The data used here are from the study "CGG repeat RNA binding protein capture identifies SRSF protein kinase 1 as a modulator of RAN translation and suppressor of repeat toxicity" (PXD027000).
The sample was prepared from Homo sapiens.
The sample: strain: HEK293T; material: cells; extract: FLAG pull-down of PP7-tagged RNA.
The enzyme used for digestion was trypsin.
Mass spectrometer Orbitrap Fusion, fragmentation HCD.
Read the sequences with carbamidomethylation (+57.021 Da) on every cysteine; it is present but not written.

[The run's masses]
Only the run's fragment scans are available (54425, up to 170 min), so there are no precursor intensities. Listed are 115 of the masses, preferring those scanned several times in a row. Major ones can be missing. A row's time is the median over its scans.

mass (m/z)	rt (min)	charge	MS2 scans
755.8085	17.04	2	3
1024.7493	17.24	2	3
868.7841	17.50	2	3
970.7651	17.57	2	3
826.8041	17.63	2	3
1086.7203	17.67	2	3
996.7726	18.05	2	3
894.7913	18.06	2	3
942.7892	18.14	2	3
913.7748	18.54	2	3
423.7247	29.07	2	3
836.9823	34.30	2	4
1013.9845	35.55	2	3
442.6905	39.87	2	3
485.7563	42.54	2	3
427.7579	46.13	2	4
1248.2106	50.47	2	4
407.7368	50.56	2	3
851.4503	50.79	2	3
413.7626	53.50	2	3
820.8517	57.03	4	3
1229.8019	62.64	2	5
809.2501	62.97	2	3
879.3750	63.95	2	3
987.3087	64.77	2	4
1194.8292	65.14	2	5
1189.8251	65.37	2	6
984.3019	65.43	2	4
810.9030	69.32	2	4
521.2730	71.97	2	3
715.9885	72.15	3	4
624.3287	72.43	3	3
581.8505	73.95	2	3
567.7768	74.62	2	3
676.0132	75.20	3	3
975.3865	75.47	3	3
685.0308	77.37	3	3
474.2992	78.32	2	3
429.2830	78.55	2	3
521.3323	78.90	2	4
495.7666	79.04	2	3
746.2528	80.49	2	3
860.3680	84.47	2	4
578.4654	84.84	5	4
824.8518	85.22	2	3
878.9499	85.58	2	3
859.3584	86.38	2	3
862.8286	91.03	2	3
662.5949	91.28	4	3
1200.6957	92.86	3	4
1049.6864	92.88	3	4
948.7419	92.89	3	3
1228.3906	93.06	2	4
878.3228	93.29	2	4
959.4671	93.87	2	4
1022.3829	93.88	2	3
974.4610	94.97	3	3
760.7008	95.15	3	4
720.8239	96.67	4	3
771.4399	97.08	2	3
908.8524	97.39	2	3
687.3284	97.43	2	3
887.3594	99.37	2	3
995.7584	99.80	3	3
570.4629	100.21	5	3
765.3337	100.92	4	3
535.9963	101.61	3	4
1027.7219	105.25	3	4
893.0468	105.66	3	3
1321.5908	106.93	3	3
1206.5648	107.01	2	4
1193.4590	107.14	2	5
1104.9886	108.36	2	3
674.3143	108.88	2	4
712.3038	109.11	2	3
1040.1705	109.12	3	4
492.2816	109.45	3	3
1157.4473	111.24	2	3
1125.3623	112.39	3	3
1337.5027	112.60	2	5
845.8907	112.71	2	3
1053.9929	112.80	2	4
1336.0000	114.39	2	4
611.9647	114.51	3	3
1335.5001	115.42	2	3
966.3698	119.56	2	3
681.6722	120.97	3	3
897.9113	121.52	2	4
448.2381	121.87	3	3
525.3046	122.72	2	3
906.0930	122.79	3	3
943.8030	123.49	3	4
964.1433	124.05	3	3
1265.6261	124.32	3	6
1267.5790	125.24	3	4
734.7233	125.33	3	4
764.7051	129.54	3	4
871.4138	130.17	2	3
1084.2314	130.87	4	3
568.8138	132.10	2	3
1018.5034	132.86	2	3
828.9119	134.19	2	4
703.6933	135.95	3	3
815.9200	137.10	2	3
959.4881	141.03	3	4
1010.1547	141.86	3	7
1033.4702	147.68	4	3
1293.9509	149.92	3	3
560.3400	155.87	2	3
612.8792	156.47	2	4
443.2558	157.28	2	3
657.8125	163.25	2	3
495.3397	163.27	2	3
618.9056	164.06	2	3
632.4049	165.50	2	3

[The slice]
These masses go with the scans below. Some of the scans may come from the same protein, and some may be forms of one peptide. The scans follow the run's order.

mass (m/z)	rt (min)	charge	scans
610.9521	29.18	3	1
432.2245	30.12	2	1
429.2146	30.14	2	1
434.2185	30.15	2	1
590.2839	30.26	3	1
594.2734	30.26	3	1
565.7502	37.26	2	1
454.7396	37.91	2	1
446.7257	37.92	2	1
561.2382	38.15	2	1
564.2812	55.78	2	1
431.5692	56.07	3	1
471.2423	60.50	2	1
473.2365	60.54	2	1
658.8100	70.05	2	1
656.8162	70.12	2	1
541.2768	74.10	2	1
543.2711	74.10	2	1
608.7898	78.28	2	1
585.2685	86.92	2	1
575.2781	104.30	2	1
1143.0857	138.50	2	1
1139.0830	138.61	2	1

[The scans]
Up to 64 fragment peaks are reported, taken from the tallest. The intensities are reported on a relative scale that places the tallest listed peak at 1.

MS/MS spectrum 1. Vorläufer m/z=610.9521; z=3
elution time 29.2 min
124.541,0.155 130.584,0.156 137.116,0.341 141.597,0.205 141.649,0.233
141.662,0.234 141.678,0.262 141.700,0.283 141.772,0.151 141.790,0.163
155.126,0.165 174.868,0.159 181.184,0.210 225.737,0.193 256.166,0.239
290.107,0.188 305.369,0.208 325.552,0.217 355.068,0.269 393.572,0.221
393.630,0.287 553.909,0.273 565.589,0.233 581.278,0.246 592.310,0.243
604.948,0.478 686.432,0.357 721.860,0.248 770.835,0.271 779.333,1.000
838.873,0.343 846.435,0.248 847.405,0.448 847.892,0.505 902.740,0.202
Hits:
1. HK[+8.0142]SEEHNDK[+8.0142]EHSSDK[+8.0142] | 0.50
Protein: Arginine/serine-rich coiled-coil protein 2 (RSRC2, Q7L4I2), if the peptide is right
Fragment annotation: 137.116 y1-H2O; 155.126 y1; 256.166 b2-H2O; 581.278 y5; 604.948 parent-H2O^3; 770.835 y13-NH3^2; 779.333 y13^2; 838.873 b14^2; 846.435 y7; 847.405 y14^2

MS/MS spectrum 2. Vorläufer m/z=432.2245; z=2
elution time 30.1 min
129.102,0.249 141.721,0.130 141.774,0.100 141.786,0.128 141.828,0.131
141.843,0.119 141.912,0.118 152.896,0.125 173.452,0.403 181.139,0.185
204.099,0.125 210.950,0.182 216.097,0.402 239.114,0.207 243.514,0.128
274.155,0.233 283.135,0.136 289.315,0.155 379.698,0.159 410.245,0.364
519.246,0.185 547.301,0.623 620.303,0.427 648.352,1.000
Hits:
1. SQTHTQR[+6.0201] | 0.98
Protein: Arginine/serine-rich coiled-coil protein 2 (RSRC2, Q7L4I2)
Fragment annotation: 181.139 y1; 216.097 b2; 239.114 int(TH); 274.155 y4^2; 410.245 y3; 547.301 y4; 648.352 y5

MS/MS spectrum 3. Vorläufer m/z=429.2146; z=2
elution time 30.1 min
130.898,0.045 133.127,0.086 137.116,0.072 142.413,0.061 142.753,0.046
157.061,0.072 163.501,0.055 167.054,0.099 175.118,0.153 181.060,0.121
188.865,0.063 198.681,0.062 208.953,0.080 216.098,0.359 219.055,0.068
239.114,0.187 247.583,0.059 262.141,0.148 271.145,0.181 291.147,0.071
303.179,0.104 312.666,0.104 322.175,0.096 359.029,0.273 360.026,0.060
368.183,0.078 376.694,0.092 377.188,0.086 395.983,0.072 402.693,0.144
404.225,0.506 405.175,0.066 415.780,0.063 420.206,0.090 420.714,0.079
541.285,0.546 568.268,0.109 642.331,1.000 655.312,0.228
Against scan 2, the neutral mass is about 6.02 Da lighter. The peaks in common include that scan's b2. Moved by the same mass, divided by the ion's charge: that scan's y1 to 175.118, y3 to 404.225, y4 to 541.285, y4^2 to 271.145, y5 to 642.331.
Hits:
1. SQTHTQR | 0.99
Protein: Arginine/serine-rich coiled-coil protein 2 (RSRC2, Q7L4I2)
Fragment annotation: 175.118 y1; 216.098 b2; 239.114 int(TH); 262.141 y4-H2O^2; 271.145 y4^2; 303.179 y2; 312.666 y5-H2O^2; 376.694 y6-H2O^2; 377.188 y6-NH3^2; 404.225 y3; 420.206 parent-H2O^2; 541.285 y4; 642.331 y5

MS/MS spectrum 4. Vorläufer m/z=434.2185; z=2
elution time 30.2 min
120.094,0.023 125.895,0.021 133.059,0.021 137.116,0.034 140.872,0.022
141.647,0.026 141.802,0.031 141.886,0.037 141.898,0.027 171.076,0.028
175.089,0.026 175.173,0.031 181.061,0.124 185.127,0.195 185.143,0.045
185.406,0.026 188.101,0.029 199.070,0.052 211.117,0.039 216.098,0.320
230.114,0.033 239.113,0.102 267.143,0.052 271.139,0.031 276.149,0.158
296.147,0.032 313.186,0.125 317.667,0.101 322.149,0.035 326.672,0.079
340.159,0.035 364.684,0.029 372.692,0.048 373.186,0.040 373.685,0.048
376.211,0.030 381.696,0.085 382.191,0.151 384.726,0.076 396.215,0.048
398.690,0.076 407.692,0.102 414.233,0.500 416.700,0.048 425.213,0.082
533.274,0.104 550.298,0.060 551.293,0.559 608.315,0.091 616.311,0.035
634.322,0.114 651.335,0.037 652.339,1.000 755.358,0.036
Against scan 3, this peptide measures about 10.01 Da heavier. The peaks in common include scan 3's b2. Moved by the same mass, divided by the ion's charge: scan 3's y1 to 185.127, y2 to 313.186, y3 to 414.233, y4 to 551.293, y4^2 to 276.149.
Hits:
1. SQTHTQR[+10.0083] | 0.99
Protein: Arginine/serine-rich coiled-coil protein 2 (RSRC2, Q7L4I2)
Fragment annotation: 185.127 y1; 188.101 a2; 199.070 b2-NH3; 211.117 int(TH-CO); 216.098 b2; 230.114 int(QT); 239.113 int(TH); 267.143 y4-H2O^2; 276.149 y4^2; 313.186 y2; 317.667 y5-H2O^2; 322.149 int(THT-H2O); 326.672 y5^2; 340.159 int(THT); 381.696 y6-H2O^2; 382.191 y6-NH3^2; 414.233 y3; 425.213 parent-H2O^2; 551.293 y4; 634.322 y5-H2O; 652.339 y5

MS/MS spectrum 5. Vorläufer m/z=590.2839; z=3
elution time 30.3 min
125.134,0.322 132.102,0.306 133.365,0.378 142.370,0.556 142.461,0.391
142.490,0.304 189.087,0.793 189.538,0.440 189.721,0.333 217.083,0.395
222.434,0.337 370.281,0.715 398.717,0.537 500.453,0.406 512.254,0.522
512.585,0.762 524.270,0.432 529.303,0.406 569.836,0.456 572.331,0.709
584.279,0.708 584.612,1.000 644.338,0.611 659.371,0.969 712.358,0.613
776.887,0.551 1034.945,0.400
Hits:
1. SEEHNDK[+4.0251]EHSSDK[+4.0251]GR[+6.0201] | 0.99
Protein: Arginine/serine-rich coiled-coil protein 2 (RSRC2, Q7L4I2)
Fragment annotation: 189.087 a2; 217.083 b2; 370.281 y3; 398.717 y7^2; 529.303 y9^2; 572.331 y5; 584.279 parent-H2O^3; 584.612 parent-NH3^3; 659.371 y6; 712.358 y12^2; 776.887 y13^2

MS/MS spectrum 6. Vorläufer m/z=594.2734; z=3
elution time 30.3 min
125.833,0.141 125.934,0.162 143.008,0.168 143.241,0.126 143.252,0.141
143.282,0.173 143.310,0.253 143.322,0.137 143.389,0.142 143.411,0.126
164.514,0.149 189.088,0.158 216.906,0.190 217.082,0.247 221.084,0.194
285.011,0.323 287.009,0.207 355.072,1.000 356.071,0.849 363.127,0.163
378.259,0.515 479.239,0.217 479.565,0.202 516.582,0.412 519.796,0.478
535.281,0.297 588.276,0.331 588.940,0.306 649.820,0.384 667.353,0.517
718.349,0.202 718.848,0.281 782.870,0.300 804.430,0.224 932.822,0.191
Relative to scan 5, this peptide measures about 11.97 Da heavier. Shared peaks include scan 5's b2. Moved by the same mass, divided by the ion's charge: scan 5's y9^2 to 535.281, y12^2 to 718.349, y13^2 to 782.870.
Hits:
1. SEEHNDK[+8.0142]EHSSDK[+8.0142]GR[+10.0083] | 0.90
Protein: Arginine/serine-rich coiled-coil protein 2 (RSRC2, Q7L4I2)
Fragment annotation: 189.088 a2; 217.082 b2; 378.259 y3; 479.239 y12^3; 535.281 y9^2; 588.276 parent-H2O^3; 649.820 y11^2; 667.353 y6; 718.349 y12^2; 718.848 y12^2 13C; 782.870 y13^2

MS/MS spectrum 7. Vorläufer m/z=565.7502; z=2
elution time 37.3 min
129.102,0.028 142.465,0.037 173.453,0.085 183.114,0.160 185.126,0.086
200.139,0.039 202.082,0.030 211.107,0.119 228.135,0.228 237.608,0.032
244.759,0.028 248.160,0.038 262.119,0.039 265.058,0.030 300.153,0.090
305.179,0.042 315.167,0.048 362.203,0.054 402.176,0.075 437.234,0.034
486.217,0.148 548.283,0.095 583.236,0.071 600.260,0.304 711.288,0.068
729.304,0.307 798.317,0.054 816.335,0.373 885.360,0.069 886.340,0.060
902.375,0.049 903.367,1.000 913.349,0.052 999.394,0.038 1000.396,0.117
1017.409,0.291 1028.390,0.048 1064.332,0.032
Hits:
1. LNSSENGEDR[+10.0083] | 0.99
Protein: Arginine/serine-rich coiled-coil protein 2 (RSRC2, Q7L4I2)
Fragment annotation: 185.126 y1; 200.139 a2; 202.082 int(NS); 211.107 b2-NH3; 228.135 b2; 300.153 y2; 315.167 b3; 486.217 y4; 583.236 y5-NH3; 600.260 y5; 711.288 y6-H2O; 729.304 y6; 798.317 y7-H2O; 816.335 y7; 885.360 y8-H2O; 886.340 y8-NH3; 903.367 y8; 999.394 y9-H2O; 1017.409 y9

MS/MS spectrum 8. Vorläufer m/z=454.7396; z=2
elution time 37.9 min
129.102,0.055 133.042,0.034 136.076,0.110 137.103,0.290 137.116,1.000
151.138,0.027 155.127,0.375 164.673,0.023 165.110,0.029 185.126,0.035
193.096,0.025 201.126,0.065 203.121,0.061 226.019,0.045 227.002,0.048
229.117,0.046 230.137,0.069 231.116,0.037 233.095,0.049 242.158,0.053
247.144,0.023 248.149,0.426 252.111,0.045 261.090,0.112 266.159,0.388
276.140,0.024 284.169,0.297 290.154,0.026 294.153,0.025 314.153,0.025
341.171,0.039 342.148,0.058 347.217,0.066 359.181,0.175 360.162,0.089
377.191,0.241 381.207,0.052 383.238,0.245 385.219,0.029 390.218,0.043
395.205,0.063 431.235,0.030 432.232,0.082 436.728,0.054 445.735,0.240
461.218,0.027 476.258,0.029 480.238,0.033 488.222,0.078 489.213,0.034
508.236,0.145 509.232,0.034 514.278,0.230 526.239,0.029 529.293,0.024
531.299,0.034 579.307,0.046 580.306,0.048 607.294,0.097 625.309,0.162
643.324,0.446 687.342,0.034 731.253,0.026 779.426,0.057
Hits:
1. EK[+8.0142]EMVEK[+8.0142] | 0.99
Protein: Arginine/serine-rich coiled-coil protein 2 (RSRC2, Q7L4I2)
Fragment annotation: 137.116 y1-H2O; 155.127 y1; 203.121 int(MV-CO); 229.117 int(VE); 231.116 int(MV); 233.095 int(EM-CO); 248.149 b2-H2O; 261.090 int(EM); 266.159 b2; 284.169 y2; 377.191 b3-H2O; 383.238 y3; 390.218 y6^2; 395.205 b3; 445.735 parent-H2O^2; 508.236 b4-H2O; 514.278 y4; 526.239 b4; 607.294 b5-H2O; 625.309 b5; 643.324 y5; 779.426 y6

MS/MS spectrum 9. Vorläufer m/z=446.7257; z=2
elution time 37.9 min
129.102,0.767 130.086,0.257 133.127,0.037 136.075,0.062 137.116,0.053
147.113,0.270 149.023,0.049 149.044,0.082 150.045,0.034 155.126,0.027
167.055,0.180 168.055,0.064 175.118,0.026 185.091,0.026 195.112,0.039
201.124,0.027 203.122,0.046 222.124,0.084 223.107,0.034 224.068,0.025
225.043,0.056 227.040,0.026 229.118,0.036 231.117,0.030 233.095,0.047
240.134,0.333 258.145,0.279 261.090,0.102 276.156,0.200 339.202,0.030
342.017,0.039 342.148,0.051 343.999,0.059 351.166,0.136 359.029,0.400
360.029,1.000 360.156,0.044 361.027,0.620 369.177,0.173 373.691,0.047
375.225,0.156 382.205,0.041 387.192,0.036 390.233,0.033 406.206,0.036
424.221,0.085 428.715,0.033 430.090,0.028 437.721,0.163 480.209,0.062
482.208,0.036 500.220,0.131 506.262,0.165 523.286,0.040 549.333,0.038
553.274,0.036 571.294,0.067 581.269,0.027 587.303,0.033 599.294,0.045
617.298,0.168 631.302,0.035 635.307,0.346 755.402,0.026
Hits:
1. EKEMVEK | 0.99
Protein: Arginine/serine-rich coiled-coil protein 2 (RSRC2, Q7L4I2)
Fragment annotation: 129.102 y1-H2O; 130.086 y1-NH3; 147.113 y1; 240.134 b2-H2O; 258.145 b2; 276.156 y2; 342.148 int(EMV-H2O); 360.156 int(EMV); 369.177 b3-H2O; 373.691 y6-NH3^2; 375.225 y3; 382.205 y6^2; 387.192 b3; 437.721 parent-H2O^2; 500.220 b4-H2O; 506.262 y4; 617.298 b5; 635.307 y5

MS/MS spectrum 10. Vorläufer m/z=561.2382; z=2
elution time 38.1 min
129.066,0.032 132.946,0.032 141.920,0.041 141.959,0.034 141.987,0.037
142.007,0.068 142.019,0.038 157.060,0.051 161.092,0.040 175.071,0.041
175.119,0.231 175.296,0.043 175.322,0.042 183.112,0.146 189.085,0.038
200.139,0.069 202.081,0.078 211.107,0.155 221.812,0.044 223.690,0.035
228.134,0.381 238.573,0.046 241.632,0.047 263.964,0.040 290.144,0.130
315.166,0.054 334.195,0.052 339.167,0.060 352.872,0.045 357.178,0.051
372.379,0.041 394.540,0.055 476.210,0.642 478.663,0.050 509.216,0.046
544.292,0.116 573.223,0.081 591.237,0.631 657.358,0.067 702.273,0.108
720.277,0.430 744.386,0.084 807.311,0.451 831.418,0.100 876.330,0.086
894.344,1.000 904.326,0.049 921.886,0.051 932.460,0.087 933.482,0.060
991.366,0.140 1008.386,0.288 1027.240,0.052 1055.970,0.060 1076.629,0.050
Relative to scan 7, the neutral mass is about 9.02 Da lighter. The peaks in common include scan 7's b2 and b3. Moved by the same mass: scan 7's y5 to 591.237, y6 to 720.277, y7 to 807.311, y8 to 894.344, y9 to 1008.386.
Hits:
1. LNSSEN[+0.9840]GEDR | 0.99
Protein: Arginine/serine-rich coiled-coil protein 2 (RSRC2, Q7L4I2)
Fragment annotation: 157.060 int(SS-H2O); 175.071 int(SS); 175.119 y1; 200.139 a2; 202.081 int(NS); 211.107 b2-NH3; 228.134 b2; 290.144 y2; 315.166 b3; 476.210 y4; 573.223 y5-H2O; 591.237 y5; 702.273 y6-H2O; 720.277 y6; 807.311 y7; 876.330 y8-H2O; 894.344 y8; 991.366 y9-NH3; 1008.386 y9

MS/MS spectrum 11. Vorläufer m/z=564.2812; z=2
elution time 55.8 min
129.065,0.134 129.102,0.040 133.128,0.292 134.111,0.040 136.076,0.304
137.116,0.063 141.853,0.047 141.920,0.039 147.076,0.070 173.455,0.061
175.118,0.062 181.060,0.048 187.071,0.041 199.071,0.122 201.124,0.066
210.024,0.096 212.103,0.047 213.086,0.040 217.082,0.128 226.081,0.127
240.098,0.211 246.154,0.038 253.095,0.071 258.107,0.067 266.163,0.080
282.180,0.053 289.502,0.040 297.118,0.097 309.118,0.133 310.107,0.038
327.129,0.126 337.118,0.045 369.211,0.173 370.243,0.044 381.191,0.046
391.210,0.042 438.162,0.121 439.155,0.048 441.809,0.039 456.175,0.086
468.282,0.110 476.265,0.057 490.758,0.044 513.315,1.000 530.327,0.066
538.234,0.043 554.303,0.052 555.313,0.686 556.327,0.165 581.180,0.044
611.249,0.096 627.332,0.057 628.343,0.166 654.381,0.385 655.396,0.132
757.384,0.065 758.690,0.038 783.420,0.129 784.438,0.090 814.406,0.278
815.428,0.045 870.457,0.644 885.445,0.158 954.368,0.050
Hits:
1. EQSEVSVSPR[+10.0083] | 0.99
Protein: Arginine/serine-rich coiled-coil protein 2 (RSRC2, Q7L4I2)
Fragment annotation: 240.098 b2-H2O; 258.107 b2; 282.180 y2; 327.129 b3-H2O; 369.211 y3; 456.175 b4-H2O; 468.282 y4; 490.758 y9-H2O^2; 555.313 y5; 654.381 y6; 783.420 y7; 870.457 y8

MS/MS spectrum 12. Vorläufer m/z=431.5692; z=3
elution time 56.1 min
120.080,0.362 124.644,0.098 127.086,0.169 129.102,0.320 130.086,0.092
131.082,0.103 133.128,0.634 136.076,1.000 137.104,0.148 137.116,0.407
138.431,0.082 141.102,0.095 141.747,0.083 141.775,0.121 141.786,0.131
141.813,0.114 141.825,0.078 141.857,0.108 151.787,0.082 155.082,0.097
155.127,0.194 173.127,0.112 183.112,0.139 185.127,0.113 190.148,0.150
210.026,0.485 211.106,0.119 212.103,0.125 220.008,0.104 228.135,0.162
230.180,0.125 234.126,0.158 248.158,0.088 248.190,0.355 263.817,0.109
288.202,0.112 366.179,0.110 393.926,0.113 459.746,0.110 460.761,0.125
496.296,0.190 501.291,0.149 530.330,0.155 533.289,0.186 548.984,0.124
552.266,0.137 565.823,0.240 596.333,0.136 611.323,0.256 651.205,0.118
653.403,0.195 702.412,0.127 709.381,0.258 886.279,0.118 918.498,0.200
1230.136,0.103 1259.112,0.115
Hits:
1. LNFGNK[+8.0142]DQNVK[+8.0142] | 0.99
Protein: Arginine/serine-rich coiled-coil protein 2 (RSRC2, Q7L4I2)
Fragment annotation: 120.080 Imm-F; 137.116 y1-H2O; 155.127 y1; 211.106 b2-NH3; 228.135 b2; 459.746 y8^2; 496.296 y4; 533.289 y9^2; 611.323 y5; 918.498 y8

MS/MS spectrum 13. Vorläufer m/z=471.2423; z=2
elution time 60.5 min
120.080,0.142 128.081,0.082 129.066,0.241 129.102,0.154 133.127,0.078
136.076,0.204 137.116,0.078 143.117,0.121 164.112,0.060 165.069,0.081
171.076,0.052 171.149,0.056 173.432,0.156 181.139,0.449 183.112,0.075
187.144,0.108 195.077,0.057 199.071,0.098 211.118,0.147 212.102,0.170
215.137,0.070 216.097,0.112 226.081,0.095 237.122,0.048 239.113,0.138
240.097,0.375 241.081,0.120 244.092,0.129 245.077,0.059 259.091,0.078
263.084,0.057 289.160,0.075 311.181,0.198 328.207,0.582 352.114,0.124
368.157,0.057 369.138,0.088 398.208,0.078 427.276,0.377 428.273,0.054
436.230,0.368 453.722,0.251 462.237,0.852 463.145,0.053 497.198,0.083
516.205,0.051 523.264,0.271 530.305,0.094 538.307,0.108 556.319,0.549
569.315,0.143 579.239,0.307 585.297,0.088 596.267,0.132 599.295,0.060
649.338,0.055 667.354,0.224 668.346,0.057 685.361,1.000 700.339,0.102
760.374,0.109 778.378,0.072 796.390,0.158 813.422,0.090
Hits:
1. QQEEVFR[+6.0201] | 0.99
Protein: Arginine/serine-rich coiled-coil protein 2 (RSRC2, Q7L4I2)
Fragment annotation: 120.080 Imm-F; 164.112 y1-NH3; 181.139 y1; 239.113 b2-H2O; 240.097 b2-NH3; 241.081 int(EE-H2O); 259.091 int(EE); 311.181 y2-NH3; 328.207 y2; 368.157 b3-H2O; 369.138 b3-NH3; 398.208 y6-H2O^2; 427.276 y3; 462.237 parent-H2O^2; 497.198 b4-H2O; 538.307 y4-H2O; 556.319 y4; 596.267 b5-H2O; 667.354 y5-H2O; 685.361 y5; 796.390 y6-NH3; 813.422 y6

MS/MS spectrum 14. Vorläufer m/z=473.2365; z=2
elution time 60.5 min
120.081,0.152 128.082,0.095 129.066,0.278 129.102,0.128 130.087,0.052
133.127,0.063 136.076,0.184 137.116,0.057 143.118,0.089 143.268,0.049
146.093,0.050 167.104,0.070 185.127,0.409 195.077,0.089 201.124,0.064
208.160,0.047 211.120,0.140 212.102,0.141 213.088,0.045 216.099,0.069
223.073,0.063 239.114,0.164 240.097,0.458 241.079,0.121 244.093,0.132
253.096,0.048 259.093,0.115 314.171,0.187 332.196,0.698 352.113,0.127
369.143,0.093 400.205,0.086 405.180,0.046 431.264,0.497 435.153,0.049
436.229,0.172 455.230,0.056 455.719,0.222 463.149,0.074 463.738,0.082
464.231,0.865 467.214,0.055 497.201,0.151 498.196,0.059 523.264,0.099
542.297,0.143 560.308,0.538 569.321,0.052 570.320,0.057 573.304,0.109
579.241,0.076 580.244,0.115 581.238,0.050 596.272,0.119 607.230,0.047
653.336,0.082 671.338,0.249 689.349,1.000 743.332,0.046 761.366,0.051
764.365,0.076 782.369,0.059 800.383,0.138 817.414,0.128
Compared with scan 13, the neutral mass is about 3.99 Da heavier. Shifted by that mass: that scan's y1 to 185.127, y2 to 332.196, y3 to 431.264, y4 to 560.308, y5 to 689.349.
Hits:
1. QQEEVFR[+10.0083] | 0.99
Protein: Arginine/serine-rich coiled-coil protein 2 (RSRC2, Q7L4I2)
Fragment annotation: 120.081 Imm-F; 185.127 y1; 239.114 b2-H2O; 240.097 b2-NH3; 259.093 int(EE); 332.196 y2; 369.143 b3-NH3; 400.205 y6-H2O^2; 431.264 y3; 464.231 parent-H2O^2; 497.201 b4-H2O; 542.297 y4-H2O; 560.308 y4; 596.272 b5-H2O; 671.338 y5-H2O; 689.349 y5; 743.332 b6-H2O; 800.383 y6-NH3; 817.414 y6

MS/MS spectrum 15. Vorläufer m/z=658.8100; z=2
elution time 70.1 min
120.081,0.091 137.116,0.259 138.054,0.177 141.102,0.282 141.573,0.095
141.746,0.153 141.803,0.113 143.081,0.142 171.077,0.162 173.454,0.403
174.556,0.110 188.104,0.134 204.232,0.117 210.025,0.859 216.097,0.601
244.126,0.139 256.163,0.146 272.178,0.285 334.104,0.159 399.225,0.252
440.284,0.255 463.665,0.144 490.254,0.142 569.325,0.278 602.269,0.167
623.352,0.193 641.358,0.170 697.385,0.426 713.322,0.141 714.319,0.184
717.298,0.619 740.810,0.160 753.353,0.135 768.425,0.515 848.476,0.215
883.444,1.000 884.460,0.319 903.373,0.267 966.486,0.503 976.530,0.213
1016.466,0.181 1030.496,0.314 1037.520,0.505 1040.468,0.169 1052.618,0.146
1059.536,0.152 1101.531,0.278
Hits:
1. NTAM[+15.9949]DAQEALAR[+10.0083] | 0.99
Protein: Arginine/serine-rich coiled-coil protein 2 (RSRC2, Q7L4I2)
Fragment annotation: 188.104 a2; 216.097 b2; 256.163 y2; 334.104 int(AM[+15.9949]D); 440.284 y4; 569.325 y5; 697.385 y6; 768.425 y7; 883.444 y8; 966.486 y9-CH4SO; 1030.496 y9; 1037.520 y10-CH4SO; 1101.531 y10

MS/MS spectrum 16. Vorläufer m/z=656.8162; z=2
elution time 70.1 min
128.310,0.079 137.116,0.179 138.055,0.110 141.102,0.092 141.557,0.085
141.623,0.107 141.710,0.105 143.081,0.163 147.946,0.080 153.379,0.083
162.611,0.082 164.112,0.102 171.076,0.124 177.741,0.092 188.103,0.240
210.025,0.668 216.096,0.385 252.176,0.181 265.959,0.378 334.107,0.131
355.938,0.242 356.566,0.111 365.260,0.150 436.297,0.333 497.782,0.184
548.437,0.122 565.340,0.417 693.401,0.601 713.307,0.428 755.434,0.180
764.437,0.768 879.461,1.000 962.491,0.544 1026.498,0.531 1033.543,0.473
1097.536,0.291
Compared with scan 15, this peptide measures about 3.99 Da lighter. Recurring here: scan 15's b2. Moved by the same mass: that scan's y2 to 252.176, y4 to 436.297, y5 to 565.340, y6 to 693.401, y7 to 764.437.
Hits:
1. NTAM[+15.9949]DAQEALAR[+6.0201] | 0.99
Protein: Arginine/serine-rich coiled-coil protein 2 (RSRC2, Q7L4I2)
Fragment annotation: 164.112 y1-NH3; 188.103 a2; 216.096 b2; 252.176 y2; 334.107 int(AM[+15.9949]D); 365.260 y3; 436.297 y4; 565.340 y5; 693.401 y6; 764.437 y7; 879.461 y8; 1026.498 y9; 1033.543 y10-CH4SO; 1097.536 y10

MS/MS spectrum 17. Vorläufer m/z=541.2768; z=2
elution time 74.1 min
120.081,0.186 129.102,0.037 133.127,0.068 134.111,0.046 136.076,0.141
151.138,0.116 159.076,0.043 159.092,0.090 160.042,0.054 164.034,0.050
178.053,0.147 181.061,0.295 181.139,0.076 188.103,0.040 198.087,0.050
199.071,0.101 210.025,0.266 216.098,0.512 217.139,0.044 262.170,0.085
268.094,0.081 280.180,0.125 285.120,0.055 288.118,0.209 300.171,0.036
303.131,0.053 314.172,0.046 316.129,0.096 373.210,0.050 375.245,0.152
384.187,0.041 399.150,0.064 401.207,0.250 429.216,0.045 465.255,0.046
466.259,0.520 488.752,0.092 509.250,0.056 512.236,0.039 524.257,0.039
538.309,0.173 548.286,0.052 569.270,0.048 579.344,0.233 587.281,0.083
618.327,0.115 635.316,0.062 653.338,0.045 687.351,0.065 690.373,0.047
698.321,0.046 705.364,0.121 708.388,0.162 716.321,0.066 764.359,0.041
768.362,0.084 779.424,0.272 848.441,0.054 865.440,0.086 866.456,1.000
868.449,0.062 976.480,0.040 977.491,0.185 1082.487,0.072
Hits:
1. SQSAEIWEK[+4.0251] | 0.99
Protein: Arginine/serine-rich coiled-coil protein 2 (RSRC2, Q7L4I2)
Fragment annotation: 133.127 y1-H2O; 134.111 y1-NH3; 151.138 y1; 159.076 int(SA); 159.092 Imm-W; 188.103 a2; 198.087 b2-H2O; 199.071 b2-NH3; 216.098 b2; 262.170 y2-H2O; 280.180 y2; 285.120 b3-H2O; 288.118 int(SAE); 300.171 int(IW); 303.131 b3; 314.172 int(AEI); 316.129 int(WE); 429.216 int(EIW); 466.259 y3; 488.752 y8-H2O^2; 579.344 y4; 690.373 y5-H2O; 708.388 y5; 779.424 y6; 848.441 y7-H2O; 866.456 y7; 977.491 y8-NH3

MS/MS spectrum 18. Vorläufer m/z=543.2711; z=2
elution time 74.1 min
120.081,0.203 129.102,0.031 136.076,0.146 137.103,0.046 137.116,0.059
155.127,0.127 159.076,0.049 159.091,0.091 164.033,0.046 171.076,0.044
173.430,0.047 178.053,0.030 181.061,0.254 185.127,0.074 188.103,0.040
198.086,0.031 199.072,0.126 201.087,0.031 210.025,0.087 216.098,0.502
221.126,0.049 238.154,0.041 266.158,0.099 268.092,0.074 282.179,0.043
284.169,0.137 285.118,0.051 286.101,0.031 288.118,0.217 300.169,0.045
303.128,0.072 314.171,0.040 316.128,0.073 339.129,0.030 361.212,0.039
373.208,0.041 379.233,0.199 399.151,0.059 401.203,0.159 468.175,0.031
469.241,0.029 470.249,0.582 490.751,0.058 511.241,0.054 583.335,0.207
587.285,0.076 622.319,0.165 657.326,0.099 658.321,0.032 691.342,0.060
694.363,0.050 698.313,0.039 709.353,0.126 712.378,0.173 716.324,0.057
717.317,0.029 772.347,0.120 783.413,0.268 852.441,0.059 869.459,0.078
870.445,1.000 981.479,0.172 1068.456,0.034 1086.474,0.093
Against scan 17, this peptide measures about 3.99 Da heavier. Recurring here: that scan's b2 and b3. Moved by the same mass: that scan's y1 to 155.127, y2 to 284.169, y3 to 470.249, y4 to 583.335, y5 to 712.378.
Hits:
1. SQSAEIWEK[+8.0142] | 0.99
Protein: Arginine/serine-rich coiled-coil protein 2 (RSRC2, Q7L4I2)
Fragment annotation: 137.116 y1-H2O; 155.127 y1; 159.076 int(SA); 159.091 Imm-W; 188.103 a2; 198.086 b2-H2O; 199.072 b2-NH3; 201.087 int(AE); 216.098 b2; 266.158 y2-H2O; 284.169 y2; 285.118 b3-H2O; 286.101 b3-NH3; 288.118 int(SAE); 300.169 int(IW); 303.128 b3; 314.171 int(AEI); 316.128 int(WE); 401.203 int(SAEI); 470.249 y3; 490.751 y8-H2O^2; 583.335 y4; 694.363 y5-H2O; 712.378 y5; 783.413 y6; 852.441 y7-H2O; 870.445 y7; 981.479 y8-NH3

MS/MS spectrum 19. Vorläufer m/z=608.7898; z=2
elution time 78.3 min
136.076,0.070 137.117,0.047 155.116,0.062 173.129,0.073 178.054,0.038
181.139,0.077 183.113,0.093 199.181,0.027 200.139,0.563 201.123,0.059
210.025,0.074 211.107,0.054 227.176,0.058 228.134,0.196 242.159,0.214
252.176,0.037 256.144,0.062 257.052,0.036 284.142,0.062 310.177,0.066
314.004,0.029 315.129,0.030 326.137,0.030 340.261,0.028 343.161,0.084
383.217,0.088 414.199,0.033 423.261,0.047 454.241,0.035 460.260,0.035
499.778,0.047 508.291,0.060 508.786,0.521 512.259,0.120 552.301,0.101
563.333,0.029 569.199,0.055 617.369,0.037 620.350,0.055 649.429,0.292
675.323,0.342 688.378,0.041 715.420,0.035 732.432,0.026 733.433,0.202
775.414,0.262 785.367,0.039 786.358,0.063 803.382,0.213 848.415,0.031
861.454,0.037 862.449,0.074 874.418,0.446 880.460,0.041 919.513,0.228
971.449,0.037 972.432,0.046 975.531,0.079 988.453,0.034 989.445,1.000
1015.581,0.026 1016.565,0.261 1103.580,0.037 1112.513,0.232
Hits:
1. NLDAQYEMAR[+6.0201] | 0.99
Protein: Arginine/serine-rich coiled-coil protein 2 (RSRC2, Q7L4I2)
Fragment annotation: 136.076 Imm-Y; 181.139 y1; 200.139 a2; 211.107 b2-NH3; 228.134 b2; 252.176 y2; 315.129 int(DAQ); 326.137 b3-NH3; 343.161 b3; 383.217 y3; 414.199 b4; 512.259 y4; 675.323 y5; 785.367 y6-H2O; 786.358 y6-NH3; 803.382 y6; 874.418 y7; 989.445 y8

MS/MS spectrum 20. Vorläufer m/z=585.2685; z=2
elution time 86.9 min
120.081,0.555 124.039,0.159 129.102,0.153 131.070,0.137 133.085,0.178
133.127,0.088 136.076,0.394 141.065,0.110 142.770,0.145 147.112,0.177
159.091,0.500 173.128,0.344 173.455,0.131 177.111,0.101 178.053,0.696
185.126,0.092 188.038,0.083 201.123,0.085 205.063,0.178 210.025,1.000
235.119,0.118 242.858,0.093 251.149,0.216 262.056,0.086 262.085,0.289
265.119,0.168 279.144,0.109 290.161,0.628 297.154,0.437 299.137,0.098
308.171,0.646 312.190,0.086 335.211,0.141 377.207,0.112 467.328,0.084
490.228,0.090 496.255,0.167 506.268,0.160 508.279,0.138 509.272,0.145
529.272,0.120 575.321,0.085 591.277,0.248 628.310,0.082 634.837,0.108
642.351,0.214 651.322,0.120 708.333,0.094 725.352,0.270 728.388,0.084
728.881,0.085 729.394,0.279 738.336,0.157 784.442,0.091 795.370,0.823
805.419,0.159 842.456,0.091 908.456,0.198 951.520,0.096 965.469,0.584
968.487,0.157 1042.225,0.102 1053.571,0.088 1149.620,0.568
Hits:
1. GM[+15.9949]GLGFTSSMR[+10.0083] | 0.99
Protein: Arginine/serine-rich coiled-coil protein 2 (RSRC2, Q7L4I2)
Fragment annotation: 120.081 Imm-F; 141.065 b2-CH4SO; 185.126 y1; 205.063 b2; 262.085 b3; 299.137 y2-NH3; 490.228 y4; 591.277 y5; 738.336 y6; 795.370 y7; 908.456 y8; 965.469 y9

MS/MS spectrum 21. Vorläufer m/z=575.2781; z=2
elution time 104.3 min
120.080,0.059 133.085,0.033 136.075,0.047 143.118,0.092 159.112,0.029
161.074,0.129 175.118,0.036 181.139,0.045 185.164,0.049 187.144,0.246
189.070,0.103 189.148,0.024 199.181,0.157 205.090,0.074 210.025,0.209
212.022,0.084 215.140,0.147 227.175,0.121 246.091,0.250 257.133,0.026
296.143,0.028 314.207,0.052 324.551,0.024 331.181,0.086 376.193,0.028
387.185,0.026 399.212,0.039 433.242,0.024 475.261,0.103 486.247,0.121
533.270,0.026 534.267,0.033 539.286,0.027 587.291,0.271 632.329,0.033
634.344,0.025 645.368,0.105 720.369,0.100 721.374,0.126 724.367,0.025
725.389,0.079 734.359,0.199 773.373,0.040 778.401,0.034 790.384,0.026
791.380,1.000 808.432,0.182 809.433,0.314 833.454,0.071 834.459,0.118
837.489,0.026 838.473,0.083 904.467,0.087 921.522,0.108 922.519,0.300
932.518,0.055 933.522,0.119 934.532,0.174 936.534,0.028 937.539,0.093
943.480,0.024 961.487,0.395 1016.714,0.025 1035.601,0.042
Hits:
1. GMGLGFTSSMR[+6.0201] | 0.99
Protein: Arginine/serine-rich coiled-coil protein 2 (RSRC2, Q7L4I2)
Fragment annotation: 120.080 Imm-F; 161.074 a2; 181.139 y1; 189.070 b2; 246.091 b3; 387.185 y7-H2O^2; 399.212 y3; 486.247 y4; 587.291 y5; 734.359 y6; 773.373 y7-H2O; 791.380 y7; 904.467 y8; 943.480 y9-H2O; 961.487 y9

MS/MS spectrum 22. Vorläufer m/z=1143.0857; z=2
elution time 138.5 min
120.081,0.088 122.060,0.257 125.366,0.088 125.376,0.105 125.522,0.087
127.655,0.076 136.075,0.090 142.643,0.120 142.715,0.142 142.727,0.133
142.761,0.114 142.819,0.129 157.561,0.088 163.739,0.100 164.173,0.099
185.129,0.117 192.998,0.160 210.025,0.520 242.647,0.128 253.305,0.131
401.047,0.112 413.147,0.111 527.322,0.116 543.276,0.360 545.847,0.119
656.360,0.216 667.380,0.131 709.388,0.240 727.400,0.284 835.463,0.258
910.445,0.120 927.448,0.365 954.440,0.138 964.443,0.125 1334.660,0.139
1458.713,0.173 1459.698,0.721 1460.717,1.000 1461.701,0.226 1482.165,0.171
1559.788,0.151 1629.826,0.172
Hits:
1. ALAETGIAVPSYYNPAAVNPMK[+8.0142] | 0.75
Protein: Arginine/serine-rich coiled-coil protein 2 (RSRC2, Q7L4I2), if the peptide is right
Fragment annotation: 136.075 Imm-Y; 185.129 b2; 543.276 b6; 656.360 b7; 667.380 y6; 709.388 b8-H2O; 727.400 b8; 835.463 y8; 1459.698 y13; 1629.826 y15

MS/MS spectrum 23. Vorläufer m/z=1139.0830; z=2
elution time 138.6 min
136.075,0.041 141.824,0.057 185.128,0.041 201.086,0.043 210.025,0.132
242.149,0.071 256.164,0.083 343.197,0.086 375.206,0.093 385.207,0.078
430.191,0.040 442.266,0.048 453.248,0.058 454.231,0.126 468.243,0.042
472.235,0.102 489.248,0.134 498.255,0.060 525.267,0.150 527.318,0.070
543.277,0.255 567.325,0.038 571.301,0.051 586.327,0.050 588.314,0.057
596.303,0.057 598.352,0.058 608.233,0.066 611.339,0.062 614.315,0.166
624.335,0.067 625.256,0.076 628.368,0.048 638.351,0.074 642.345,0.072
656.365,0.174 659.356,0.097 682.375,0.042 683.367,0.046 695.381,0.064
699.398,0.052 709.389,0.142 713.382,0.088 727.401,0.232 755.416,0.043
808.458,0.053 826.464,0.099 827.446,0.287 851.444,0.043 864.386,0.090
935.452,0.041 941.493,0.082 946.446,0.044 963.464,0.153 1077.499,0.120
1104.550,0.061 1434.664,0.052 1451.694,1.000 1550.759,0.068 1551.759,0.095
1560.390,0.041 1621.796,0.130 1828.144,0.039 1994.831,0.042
Hits:
1. ALAETGIAVPSYYNPAAVNPMK | 0.99
Protein: Arginine/serine-rich coiled-coil protein 2 (RSRC2, Q7L4I2)
Fragment annotation: 136.075 Imm-Y; 185.128 b2; 201.086 int(AE); 242.149 int(GIA); 256.164 b3; 343.197 int(TGIA); 375.206 y3; 385.207 b4; 453.248 int(PAAVN); 468.243 b5-H2O; 489.248 y4; 525.267 b6-H2O; 543.277 b6; 571.301 y5-NH3; 588.314 y5; 625.256 int(PSYYN); 628.368 a7; 638.351 b7-H2O; 656.365 b7; 659.356 y6; 699.398 a8; 709.389 b8-H2O; 727.401 b8; 808.458 b9-H2O; 826.464 b9; 827.446 y8; 941.493 y9; 1104.550 y10; 1434.664 y13-NH3; 1451.694 y13; 1550.759 y14; 1551.759 y14 13C; 1621.796 y15

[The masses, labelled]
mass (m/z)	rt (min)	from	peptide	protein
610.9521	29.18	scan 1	HK[+8.0142]SEEHNDK[+8.0142]EHSSDK[+8.0142] (only a guess)	RSRC2, if the peptide is right
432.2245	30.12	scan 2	SQTHTQR[+6.0201]	RSRC2
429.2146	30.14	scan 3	SQTHTQR	RSRC2
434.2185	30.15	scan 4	SQTHTQR[+10.0083]	RSRC2
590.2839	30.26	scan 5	SEEHNDK[+4.0251]EHSSDK[+4.0251]GR[+6.0201]	RSRC2
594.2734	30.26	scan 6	SEEHNDK[+8.0142]EHSSDK[+8.0142]GR[+10.0083]	RSRC2
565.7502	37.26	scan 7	LNSSENGEDR[+10.0083]	RSRC2
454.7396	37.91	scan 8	EK[+8.0142]EMVEK[+8.0142]	RSRC2
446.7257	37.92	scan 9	EKEMVEK	RSRC2
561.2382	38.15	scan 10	LNSSEN[+0.9840]GEDR	RSRC2
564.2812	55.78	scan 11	EQSEVSVSPR[+10.0083]	RSRC2
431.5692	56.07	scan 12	LNFGNK[+8.0142]DQNVK[+8.0142]	RSRC2
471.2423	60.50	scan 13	QQEEVFR[+6.0201]	RSRC2
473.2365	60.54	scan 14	QQEEVFR[+10.0083]	RSRC2
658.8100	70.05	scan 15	NTAM[+15.9949]DAQEALAR[+10.0083]	RSRC2
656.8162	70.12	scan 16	NTAM[+15.9949]DAQEALAR[+6.0201]	RSRC2
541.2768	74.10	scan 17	SQSAEIWEK[+4.0251]	RSRC2
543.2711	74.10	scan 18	SQSAEIWEK[+8.0142]	RSRC2
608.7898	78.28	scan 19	NLDAQYEMAR[+6.0201]	RSRC2
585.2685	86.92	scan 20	GM[+15.9949]GLGFTSSMR[+10.0083]	RSRC2
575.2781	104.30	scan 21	GMGLGFTSSMR[+6.0201]	RSRC2
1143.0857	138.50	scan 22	ALAETGIAVPSYYNPAAVNPMK[+8.0142] (uncertain)	RSRC2, if the peptide is right
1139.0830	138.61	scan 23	ALAETGIAVPSYYNPAAVNPMK	RSRC2

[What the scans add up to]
- Scans 2, 3, 4, 5, 6, 7, 8, 9, 10, 11, 12, 13, 14, 15, 16, 17, 18, 19, 20, 21 and 23: 12 peptides of Arginine/serine-rich coiled-coil protein 2 (RSRC2, Q7L4I2). These scans cover residues 25-34, 85-99, 102-111, 230-241, 254-260, 306-327, 348-367 and 395-429 of its 434 residues. Scans 1 and 22 may belong here too.